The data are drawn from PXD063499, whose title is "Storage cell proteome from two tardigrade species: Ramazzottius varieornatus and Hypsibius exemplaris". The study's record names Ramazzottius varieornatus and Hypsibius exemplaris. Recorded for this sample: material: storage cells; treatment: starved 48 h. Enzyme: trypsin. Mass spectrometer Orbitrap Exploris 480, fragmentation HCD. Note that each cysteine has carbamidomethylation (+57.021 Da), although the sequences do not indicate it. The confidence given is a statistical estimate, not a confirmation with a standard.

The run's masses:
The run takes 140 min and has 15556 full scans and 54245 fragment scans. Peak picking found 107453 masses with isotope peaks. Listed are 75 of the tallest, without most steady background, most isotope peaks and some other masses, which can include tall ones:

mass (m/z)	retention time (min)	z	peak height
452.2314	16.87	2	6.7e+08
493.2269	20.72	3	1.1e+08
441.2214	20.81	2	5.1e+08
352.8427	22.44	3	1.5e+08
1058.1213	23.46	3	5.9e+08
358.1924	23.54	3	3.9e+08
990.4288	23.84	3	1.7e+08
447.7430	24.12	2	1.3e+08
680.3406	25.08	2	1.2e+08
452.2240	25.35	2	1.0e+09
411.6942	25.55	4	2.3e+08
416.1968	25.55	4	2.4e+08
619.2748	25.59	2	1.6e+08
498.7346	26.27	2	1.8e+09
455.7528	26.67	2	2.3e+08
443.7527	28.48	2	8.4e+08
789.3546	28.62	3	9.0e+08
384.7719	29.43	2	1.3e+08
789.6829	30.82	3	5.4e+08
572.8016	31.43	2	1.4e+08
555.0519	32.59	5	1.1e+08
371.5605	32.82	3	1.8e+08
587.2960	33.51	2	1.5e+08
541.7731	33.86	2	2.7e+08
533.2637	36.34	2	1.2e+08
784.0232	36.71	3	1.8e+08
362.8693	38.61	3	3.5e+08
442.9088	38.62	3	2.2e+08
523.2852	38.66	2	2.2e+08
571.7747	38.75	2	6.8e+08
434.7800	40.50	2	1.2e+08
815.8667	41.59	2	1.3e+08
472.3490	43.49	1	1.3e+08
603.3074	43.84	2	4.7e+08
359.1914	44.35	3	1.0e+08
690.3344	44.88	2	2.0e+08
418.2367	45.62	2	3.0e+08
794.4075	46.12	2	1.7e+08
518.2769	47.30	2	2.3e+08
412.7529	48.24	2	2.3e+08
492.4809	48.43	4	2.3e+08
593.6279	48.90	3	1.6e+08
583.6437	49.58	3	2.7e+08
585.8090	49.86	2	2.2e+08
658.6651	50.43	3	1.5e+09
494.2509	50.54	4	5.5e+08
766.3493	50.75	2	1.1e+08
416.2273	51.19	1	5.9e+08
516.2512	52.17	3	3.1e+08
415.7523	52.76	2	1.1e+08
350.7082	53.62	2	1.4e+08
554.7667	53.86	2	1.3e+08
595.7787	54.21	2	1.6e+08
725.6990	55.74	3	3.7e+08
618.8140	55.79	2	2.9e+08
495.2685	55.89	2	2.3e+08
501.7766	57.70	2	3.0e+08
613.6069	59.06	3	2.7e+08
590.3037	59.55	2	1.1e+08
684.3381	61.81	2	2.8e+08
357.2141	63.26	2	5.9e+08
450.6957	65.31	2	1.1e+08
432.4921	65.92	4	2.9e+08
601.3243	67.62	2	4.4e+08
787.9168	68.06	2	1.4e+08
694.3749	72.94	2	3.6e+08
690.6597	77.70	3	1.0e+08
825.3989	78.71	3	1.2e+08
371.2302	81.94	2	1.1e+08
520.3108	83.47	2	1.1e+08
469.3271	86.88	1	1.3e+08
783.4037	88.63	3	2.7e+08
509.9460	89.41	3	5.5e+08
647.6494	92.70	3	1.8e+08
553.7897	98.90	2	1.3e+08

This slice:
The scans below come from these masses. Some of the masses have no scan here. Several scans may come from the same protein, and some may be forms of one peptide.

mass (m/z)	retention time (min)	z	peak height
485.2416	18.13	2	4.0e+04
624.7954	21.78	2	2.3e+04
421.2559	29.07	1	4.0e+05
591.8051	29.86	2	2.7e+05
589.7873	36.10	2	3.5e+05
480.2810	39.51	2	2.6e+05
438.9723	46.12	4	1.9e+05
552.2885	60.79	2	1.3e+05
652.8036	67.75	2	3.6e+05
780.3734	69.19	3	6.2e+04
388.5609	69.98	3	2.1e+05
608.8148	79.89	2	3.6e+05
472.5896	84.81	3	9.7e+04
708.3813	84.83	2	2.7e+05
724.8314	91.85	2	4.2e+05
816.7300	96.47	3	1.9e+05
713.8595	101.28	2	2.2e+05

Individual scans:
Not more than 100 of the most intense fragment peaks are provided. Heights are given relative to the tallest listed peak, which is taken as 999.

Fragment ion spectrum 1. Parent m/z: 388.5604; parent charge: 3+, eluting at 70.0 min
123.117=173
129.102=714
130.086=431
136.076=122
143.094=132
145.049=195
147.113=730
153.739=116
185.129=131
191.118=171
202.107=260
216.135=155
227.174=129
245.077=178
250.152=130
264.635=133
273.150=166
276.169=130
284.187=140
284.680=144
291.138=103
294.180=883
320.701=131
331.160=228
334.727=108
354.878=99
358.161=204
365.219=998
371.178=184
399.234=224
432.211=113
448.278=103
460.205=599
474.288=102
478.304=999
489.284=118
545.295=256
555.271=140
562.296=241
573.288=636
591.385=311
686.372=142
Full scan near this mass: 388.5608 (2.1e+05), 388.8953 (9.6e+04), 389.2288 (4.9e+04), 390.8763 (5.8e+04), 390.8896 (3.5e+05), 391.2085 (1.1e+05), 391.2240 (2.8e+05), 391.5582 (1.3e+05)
First choice: SKDEILLAFK
How sure: near certain
From: SH3 domain-containing protein (RvY_12154-1, A0A1D1VKI9)
Fragment assignments: 129.102 = y1-H2O | 130.086 = y1-NH3 | 147.113 = y1 | 185.129 = internal-LA | 216.135 = b2 | 227.174 = internal-IL | 245.077 = internal-DE | 276.169 = y2-H2O | 294.180 = y2 | 331.160 = b3 | 358.161 = internal-DEI | 365.219 = y3 | 432.211 = a4 | 460.205 = b4 | 478.304 = y4 | 545.295 = a5 | 555.271 = b5-H2O | 573.288 = b5 | 591.385 = y5 | 686.372 = b6

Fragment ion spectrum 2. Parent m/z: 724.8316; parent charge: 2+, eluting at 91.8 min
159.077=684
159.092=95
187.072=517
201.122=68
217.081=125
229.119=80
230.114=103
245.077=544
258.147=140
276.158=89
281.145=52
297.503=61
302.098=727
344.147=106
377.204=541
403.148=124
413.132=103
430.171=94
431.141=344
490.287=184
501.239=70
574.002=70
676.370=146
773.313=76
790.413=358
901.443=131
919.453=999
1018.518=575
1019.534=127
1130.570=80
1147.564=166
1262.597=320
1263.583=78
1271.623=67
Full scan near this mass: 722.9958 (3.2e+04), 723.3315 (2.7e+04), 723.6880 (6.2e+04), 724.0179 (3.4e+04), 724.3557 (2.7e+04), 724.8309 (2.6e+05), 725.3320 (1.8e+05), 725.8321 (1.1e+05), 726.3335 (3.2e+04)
First choice: DADEVENWITEK
How sure: near certain
From: SH3 domain-containing protein (RvY_12154-1, A0A1D1VKI9)
Fragment assignments: 159.077 = a2 | 159.092 = Imm-W | 187.072 = b2 | 201.122 = internal-EV-CO | 217.081 = internal-DE-CO | 229.119 = internal-EV | 245.077 = internal-DE | 258.147 = y2-H2O | 276.158 = y2 | 302.098 = b3 | 344.147 = internal-DEV | 377.204 = y3 | 403.148 = a4 | 413.132 = b4-H2O | 430.171 = internal-ENW | 431.141 = b4 | 490.287 = y4 | 676.370 = y5 | 790.413 = y6 | 901.443 = y7-H2O | 919.453 = y7 | 1018.518 = y8 | 1147.564 = y9 | 1262.597 = y10

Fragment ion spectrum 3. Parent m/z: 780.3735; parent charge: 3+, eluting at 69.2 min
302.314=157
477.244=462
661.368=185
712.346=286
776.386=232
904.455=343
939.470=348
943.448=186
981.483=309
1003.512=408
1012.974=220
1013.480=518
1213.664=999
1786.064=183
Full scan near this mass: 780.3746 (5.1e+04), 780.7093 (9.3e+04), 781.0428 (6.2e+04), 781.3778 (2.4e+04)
First choice: VSQM[Oxidation]SNYYHPLVQDAIGSASR
How sure: very likely
From: FERM domain-containing protein (RvY_17105-1, A0A1D1W3B1)
Fragment assignments: 477.244 = y5 | 661.368 = y7 | 776.386 = y8 | 904.455 = y9 | 939.470 = y17++ | 1003.512 = y10 | 1012.974 = y18++ | 1013.480 = y18++ isotope | 1213.664 = y12

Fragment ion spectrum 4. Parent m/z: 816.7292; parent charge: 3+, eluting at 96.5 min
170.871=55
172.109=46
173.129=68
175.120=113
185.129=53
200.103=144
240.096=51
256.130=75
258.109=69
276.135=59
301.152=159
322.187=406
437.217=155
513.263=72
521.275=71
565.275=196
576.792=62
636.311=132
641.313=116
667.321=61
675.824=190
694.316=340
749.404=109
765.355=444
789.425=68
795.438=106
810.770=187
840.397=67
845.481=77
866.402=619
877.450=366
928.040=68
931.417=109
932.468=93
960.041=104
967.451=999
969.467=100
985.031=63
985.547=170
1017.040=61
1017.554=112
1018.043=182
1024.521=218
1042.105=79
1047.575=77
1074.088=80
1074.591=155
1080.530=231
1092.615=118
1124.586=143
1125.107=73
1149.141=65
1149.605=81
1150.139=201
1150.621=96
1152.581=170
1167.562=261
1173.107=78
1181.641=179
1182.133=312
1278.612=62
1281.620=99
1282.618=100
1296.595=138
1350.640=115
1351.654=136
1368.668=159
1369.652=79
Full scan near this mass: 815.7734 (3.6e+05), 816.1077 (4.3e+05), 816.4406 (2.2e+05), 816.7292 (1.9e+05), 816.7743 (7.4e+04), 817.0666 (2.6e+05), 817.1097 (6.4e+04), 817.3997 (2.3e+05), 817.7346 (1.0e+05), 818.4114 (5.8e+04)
First choice: ALQDAHLQFQESLTTAEQDFR
How sure: near certain
From: SH3 domain-containing protein (RvY_12154-1, A0A1D1VKI9)
Fragment assignments: 175.120 = y1 | 185.129 = b2 | 240.096 = internal-QE-H2O | 258.109 = internal-QE | 276.135 = internal-QF | 322.187 = y2 | 437.217 = y3 | 565.275 = y4 | 576.792 = b10++ | 636.311 = b6 | 641.313 = b11++ | 675.824 = b12-H2O++ | 694.316 = y5 | 749.404 = b7 | 765.355 = y6 | 866.402 = y7 | 877.450 = b8 | 967.451 = y8 | 1024.521 = b9 | 1080.530 = y9 | 1124.586 = a10 | 1152.581 = b10 | 1167.562 = y10 | 1278.612 = y11-H2O | 1281.620 = b11 | 1282.618 = b11 isotope | 1296.595 = y11 | 1350.640 = b12-H2O | 1351.654 = b12-H2O isotope | 1368.668 = b12

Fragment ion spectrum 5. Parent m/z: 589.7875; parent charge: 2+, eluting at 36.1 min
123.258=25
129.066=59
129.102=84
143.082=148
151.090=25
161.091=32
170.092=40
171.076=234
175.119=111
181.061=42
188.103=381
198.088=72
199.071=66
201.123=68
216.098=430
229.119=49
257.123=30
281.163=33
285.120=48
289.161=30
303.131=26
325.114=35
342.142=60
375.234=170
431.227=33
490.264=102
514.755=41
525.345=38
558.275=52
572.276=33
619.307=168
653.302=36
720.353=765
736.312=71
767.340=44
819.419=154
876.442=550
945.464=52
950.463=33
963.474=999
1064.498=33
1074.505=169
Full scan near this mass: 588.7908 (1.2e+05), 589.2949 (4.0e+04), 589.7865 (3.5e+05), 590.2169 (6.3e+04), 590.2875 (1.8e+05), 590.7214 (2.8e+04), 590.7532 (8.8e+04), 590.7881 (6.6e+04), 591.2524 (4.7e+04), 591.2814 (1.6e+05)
First choice: NTSGVTEDSLR
How sure: near certain
From: SH3 domain-containing protein (RvY_12154-1, A0A1D1VKI9)
Fragment assignments: 175.119 = y1 | 188.103 = a2 | 198.088 = b2-H2O | 199.071 = b2-NH3 | 201.123 = internal-VT | 216.098 = b2 | 285.120 = b3-H2O | 303.131 = b3 | 342.142 = b4-H2O | 375.234 = y3 | 490.264 = y4 | 619.307 = y5 | 720.353 = y6 | 819.419 = y7 | 876.442 = y8 | 945.464 = y9-H2O | 963.474 = y9

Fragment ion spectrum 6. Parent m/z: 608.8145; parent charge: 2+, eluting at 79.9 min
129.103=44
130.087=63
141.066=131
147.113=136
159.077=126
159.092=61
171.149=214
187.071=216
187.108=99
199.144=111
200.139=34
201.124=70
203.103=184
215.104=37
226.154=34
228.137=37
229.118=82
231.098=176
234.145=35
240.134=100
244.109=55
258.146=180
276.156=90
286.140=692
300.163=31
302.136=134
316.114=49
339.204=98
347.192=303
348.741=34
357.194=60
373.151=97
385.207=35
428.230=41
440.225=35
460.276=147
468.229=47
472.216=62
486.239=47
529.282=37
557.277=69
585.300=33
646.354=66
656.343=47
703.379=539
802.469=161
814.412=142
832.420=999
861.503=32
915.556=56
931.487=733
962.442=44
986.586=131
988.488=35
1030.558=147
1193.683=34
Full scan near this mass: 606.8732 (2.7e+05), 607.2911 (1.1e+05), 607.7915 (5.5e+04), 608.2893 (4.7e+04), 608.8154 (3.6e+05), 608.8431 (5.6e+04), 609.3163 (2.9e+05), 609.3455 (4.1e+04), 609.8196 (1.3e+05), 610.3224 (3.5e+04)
First choice: ADVVEGWIAEK
How sure: near certain
From: SH3 domain-containing protein (RvY_12154-1, A0A1D1VKI9)
Fragment assignments: 129.103 = y1-H2O | 130.087 = y1-NH3 | 147.113 = y1 | 159.077 = a2 | 159.092 = Imm-W | 171.149 = internal-VV-CO | 187.071 = b2 | 187.108 = internal-DV-CO | 199.144 = internal-VV | 201.124 = internal-VE-CO | 215.104 = internal-DV | 229.118 = internal-VE | 244.109 = internal-GW | 258.146 = a3 | 276.156 = y2 | 286.140 = b3 | 347.192 = y3 | 357.194 = internal-GWI | 373.151 = internal-EGW | 385.207 = b4 | 428.230 = internal-GWIA | 460.276 = y4 | 472.216 = internal-VEGW | 646.354 = y5 | 703.379 = y6 | 814.412 = y7-H2O | 832.420 = y7 | 931.487 = y8 | 1030.558 = y9

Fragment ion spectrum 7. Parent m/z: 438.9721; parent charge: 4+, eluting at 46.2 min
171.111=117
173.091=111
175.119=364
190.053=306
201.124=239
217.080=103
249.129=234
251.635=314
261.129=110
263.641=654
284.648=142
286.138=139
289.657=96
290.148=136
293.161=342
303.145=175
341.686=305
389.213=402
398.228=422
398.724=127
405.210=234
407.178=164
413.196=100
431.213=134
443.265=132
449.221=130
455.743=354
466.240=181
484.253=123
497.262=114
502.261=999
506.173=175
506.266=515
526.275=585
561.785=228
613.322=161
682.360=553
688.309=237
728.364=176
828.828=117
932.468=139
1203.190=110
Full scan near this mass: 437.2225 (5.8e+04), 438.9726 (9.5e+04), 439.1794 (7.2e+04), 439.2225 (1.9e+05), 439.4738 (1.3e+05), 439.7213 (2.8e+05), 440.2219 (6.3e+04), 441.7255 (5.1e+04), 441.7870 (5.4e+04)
First choice: KHEAFETDLGVHVDR
How sure: near certain
From: SH3 domain-containing protein (RvY_12154-1, A0A1D1VKI9)
Fragment assignments: 171.111 = internal-LG | 175.119 = y1 | 217.080 = internal-TD | 263.641 = y4++ | 286.138 = internal-DLG | 290.148 = y2 | 341.686 = y6++ | 389.213 = y3 | 398.228 = y7++ | 413.196 = b7-H2O++ | 455.743 = y8++ | 466.240 = b4 | 497.262 = y9-H2O++ | 506.266 = y9++ | 526.275 = y4 | 561.785 = y10-H2O++ | 682.360 = y6

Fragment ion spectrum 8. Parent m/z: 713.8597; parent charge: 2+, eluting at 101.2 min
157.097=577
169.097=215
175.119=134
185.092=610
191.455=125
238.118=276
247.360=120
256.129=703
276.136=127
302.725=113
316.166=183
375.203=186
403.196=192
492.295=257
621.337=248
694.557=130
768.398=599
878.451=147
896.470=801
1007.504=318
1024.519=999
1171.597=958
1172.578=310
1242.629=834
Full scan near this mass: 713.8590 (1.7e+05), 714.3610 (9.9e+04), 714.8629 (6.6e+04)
First choice: SPAFQQFELFGR
How sure: near certain
From: SH3 domain-containing protein (RvY_12154-1, A0A1D1VKI9)
Fragment assignments: 157.097 = a2 | 169.097 = internal-PA | 175.119 = y1 | 185.092 = b2 | 238.118 = b3-H2O | 256.129 = b3 | 276.136 = internal-FQ | 316.166 = internal-PAF | 375.203 = a4 | 403.196 = b4 | 492.295 = y4 | 621.337 = y5 | 768.398 = y6 | 878.451 = y7-H2O | 896.470 = y7 | 1007.504 = y8-NH3 | 1024.519 = y8 | 1171.597 = y9 | 1242.629 = y10

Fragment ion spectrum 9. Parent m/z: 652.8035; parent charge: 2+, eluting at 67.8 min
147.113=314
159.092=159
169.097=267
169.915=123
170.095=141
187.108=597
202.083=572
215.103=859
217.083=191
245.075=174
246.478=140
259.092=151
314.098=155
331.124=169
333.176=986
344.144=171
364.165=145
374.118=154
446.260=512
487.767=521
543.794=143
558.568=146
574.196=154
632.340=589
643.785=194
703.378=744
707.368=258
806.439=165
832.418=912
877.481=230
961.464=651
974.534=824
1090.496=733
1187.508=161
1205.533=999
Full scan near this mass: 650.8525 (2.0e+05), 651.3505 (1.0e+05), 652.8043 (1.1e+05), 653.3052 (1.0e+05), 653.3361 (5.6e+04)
First choice: VDEEEAWIGEK
How sure: near certain
From: SH3 domain-containing protein (RvY_12154-1, A0A1D1VKI9)
Fragment assignments: 147.113 = y1 | 159.092 = Imm-W | 187.108 = a2 | 215.103 = b2 | 217.083 = internal-DE-CO | 245.075 = internal-DE | 259.092 = internal-EE | 333.176 = y3 | 344.144 = b3 | 374.118 = internal-DEE | 446.260 = y4 | 632.340 = y5 | 703.378 = y6 | 832.418 = y7 | 961.464 = y8 | 1090.496 = y9 | 1187.508 = y10-H2O | 1205.533 = y10

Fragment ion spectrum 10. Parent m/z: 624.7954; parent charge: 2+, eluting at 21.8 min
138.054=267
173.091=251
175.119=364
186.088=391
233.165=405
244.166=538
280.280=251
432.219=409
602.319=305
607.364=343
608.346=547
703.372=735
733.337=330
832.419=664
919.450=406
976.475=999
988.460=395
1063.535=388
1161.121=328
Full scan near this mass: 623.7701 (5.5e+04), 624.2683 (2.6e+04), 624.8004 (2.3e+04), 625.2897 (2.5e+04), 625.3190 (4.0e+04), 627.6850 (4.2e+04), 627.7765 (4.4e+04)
First choice: GGASGSETAVEQR
How sure: near certain
From: SH3 domain-containing protein (RvY_12154-1, A0A1D1VKI9)
Fragment assignments: 173.091 = internal-TA | 175.119 = y1 | 186.088 = b3 | 432.219 = y3 | 602.319 = y5 | 703.372 = y6 | 832.419 = y7 | 919.450 = y8 | 976.475 = y9

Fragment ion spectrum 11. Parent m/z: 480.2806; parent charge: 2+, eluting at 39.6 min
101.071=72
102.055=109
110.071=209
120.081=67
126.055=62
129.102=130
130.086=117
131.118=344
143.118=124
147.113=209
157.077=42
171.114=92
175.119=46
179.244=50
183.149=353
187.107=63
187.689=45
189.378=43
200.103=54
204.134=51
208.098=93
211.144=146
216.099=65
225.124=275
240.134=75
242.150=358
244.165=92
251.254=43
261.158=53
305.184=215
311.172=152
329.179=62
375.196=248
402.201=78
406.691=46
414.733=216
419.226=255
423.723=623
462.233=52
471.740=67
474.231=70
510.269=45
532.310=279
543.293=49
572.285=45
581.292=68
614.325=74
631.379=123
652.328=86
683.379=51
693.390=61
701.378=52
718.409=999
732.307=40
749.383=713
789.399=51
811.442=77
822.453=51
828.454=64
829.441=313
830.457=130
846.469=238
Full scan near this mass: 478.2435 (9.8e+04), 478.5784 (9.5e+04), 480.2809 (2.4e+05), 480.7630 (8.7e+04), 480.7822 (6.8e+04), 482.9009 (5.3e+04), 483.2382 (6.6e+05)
First choice: IQSVLNTGK
How sure: near certain
From: SH3 domain-containing protein (RvY_12154-1, A0A1D1VKI9)
Fragment assignments: 101.071 = Imm-Q | 129.102 = y1-H2O | 130.086 = y1-NH3 | 147.113 = y1 | 187.107 = y2-NH3 | 204.134 = y2 | 216.099 = internal-QS | 225.124 = b2-NH3 | 242.150 = b2 | 305.184 = y3 | 311.172 = b3-H2O | 329.179 = b3 | 402.201 = y4-NH3 | 414.733 = y8-H2O++ | 419.226 = y4 | 532.310 = y5 | 631.379 = y6 | 701.378 = y7-NH3 | 718.409 = y7 | 828.454 = y8-H2O | 829.441 = y8-NH3 | 846.469 = y8

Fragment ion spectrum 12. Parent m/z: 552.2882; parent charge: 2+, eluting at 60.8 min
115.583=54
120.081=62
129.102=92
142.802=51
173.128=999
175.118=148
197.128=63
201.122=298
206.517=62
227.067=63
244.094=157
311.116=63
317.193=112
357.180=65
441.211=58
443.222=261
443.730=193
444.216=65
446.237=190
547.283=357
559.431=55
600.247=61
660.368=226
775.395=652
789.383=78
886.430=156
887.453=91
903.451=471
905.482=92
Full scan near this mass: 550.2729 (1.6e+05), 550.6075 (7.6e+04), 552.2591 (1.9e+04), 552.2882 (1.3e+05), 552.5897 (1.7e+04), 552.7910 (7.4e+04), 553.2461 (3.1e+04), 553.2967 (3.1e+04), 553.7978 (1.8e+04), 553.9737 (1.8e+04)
First choice: SLQDLTEAAR
How sure: near certain
From: FERM domain-containing protein (RvY_17105-1, A0A1D1W3B1)
Fragment assignments: 173.128 = a2 | 175.118 = y1 | 201.122 = b2 | 244.094 = internal-QD | 317.193 = y3 | 443.222 = y8-H2O++ | 444.216 = b4 | 446.237 = y4 | 547.283 = y5 | 660.368 = y6 | 775.395 = y7 | 886.430 = y8-NH3 | 903.451 = y8

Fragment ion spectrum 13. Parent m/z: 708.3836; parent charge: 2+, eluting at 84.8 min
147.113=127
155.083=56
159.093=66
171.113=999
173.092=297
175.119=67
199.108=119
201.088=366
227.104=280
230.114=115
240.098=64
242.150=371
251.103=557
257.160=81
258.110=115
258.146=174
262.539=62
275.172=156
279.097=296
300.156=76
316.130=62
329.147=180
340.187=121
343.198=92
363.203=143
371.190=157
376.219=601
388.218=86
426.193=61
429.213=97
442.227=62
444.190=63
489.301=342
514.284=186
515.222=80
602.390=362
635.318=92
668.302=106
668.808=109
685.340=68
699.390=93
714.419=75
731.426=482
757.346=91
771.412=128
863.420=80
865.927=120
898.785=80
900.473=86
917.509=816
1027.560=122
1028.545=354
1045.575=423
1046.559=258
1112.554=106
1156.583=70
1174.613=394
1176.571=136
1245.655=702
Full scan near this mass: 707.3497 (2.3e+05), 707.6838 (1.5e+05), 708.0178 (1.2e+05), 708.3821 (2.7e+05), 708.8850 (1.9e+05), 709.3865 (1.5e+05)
First choice: AVAEQWELLTQK
How sure: near certain
From: SH3 domain-containing protein (RvY_12154-1, A0A1D1VKI9)
Fragment assignments: 147.113 = y1 | 159.093 = Imm-W | 171.113 = b2 | 173.092 = internal-AE-CO | 201.088 = internal-AE | 230.114 = internal-TQ | 240.098 = internal-EQ-H2O | 242.150 = b3 | 257.160 = y2-H2O | 258.110 = internal-EQ | 258.146 = y2-NH3 | 275.172 = y2 | 300.156 = internal-VAE | 316.130 = internal-WE | 329.147 = internal-AEQ | 343.198 = a4 | 371.190 = b4 | 376.219 = y3 | 429.213 = internal-WEL | 444.190 = internal-EQW | 489.301 = y4 | 514.284 = y8-H2O++ | 515.222 = internal-AEQW | 602.390 = y5 | 668.302 = b6-NH3 | 685.340 = b6 | 731.426 = y6 | 900.473 = y7-NH3 | 917.509 = y7 | 1027.560 = y8-H2O | 1028.545 = y8-NH3 | 1045.575 = y8 | 1156.583 = y9-H2O | 1174.613 = y9 | 1245.655 = y10

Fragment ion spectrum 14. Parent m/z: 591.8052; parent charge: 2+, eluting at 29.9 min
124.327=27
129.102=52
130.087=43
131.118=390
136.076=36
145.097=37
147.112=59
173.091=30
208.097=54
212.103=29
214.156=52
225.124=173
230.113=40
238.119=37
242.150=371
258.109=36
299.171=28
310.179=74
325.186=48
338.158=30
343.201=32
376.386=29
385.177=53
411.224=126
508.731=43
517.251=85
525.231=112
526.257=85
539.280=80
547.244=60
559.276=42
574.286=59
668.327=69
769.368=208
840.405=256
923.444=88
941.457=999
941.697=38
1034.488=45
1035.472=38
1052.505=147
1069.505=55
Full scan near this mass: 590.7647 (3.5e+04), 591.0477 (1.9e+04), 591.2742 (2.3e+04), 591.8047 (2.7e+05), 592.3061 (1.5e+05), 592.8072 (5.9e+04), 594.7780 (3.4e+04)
First choice: LQTATEQTYK
How sure: near certain
From: SH3 domain-containing protein (RvY_12154-1, A0A1D1VKI9)
Fragment assignments: 129.102 = y1-H2O | 130.087 = y1-NH3 | 136.076 = Imm-Y | 145.097 = internal-TA-CO | 147.112 = y1 | 173.091 = internal-TA | 212.103 = internal-QT-H2O | 214.156 = a2 | 225.124 = b2-NH3 | 230.113 = internal-QT | 242.150 = b2 | 258.109 = internal-EQ | 310.179 = y2 | 325.186 = b3-H2O | 343.201 = b3 | 411.224 = y3 | 526.257 = y9-H2O++ | 539.280 = y4 | 668.327 = y5 | 769.368 = y6 | 840.405 = y7 | 923.444 = y8-H2O | 941.457 = y8 | 1052.505 = y9-NH3 | 1069.505 = y9

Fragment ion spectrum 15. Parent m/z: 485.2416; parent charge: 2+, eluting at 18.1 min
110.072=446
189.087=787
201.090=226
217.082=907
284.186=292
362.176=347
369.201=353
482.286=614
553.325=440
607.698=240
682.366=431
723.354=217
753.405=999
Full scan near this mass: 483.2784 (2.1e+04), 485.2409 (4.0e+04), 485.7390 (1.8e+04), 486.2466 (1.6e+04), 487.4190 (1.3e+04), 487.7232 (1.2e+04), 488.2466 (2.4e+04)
First choice: SEAEALGHR
How sure: near certain
From: FERM domain-containing protein (RvY_17105-1, A0A1D1W3B1)
Fragment assignments: 110.072 = Imm-H | 189.087 = a2 | 201.090 = internal-EA | 217.082 = b2 | 369.201 = y3 | 482.286 = y4 | 553.325 = y5 | 682.366 = y6 | 753.405 = y7

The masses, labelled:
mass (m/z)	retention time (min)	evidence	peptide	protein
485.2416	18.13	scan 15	SEAEALGHR	FERM domain-containing protein (A0A1D1W3B1)
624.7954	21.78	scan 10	GGASGSETAVEQR	SH3 domain-containing protein (A0A1D1VKI9)
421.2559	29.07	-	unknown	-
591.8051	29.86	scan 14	LQTATEQTYK	SH3 domain-containing protein (A0A1D1VKI9)
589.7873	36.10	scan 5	NTSGVTEDSLR	SH3 domain-containing protein (A0A1D1VKI9)
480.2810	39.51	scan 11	IQSVLNTGK	SH3 domain-containing protein (A0A1D1VKI9)
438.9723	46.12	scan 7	KHEAFETDLGVHVDR	SH3 domain-containing protein (A0A1D1VKI9)
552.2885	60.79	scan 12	SLQDLTEAAR	FERM domain-containing protein (A0A1D1W3B1)
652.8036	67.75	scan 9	VDEEEAWIGEK	SH3 domain-containing protein (A0A1D1VKI9)
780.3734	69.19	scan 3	VSQM[Oxidation]SNYYHPLVQDAIGSASR	FERM domain-containing protein (A0A1D1W3B1)
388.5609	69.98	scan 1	SKDEILLAFK	SH3 domain-containing protein (A0A1D1VKI9)
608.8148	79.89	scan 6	ADVVEGWIAEK	SH3 domain-containing protein (A0A1D1VKI9)
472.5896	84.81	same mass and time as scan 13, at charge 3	AVAEQWELLTQK	SH3 domain-containing protein (A0A1D1VKI9)
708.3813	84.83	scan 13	AVAEQWELLTQK	SH3 domain-containing protein (A0A1D1VKI9)
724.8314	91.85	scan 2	DADEVENWITEK	SH3 domain-containing protein (A0A1D1VKI9)
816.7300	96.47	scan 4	ALQDAHLQFQESLTTAEQDFR	SH3 domain-containing protein (A0A1D1VKI9)
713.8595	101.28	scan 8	SPAFQQFELFGR	SH3 domain-containing protein (A0A1D1VKI9)

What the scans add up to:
- Scans 1, 2, 4, 5, 6, 7, 8, 9, 10, 11, 13 and 14: 12 peptides of SH3 domain-containing protein (RvY_12154-1, A0A1D1VKI9). These scans cover residues 1345-1356, 1512-1533, 1559-1567, 1573-1585, 1588-1599, 1832-1842, 1864-1878, 1938-1948, 2081-2101, 2263-2273 and 2352-2361 of its 2420 residues.
- Scans 3, 12 and 15: 3 peptides of FERM domain-containing protein (RvY_17105-1, A0A1D1W3B1). These scans cover residues 1108-1117 and 1713-1742 of its 2564 residues.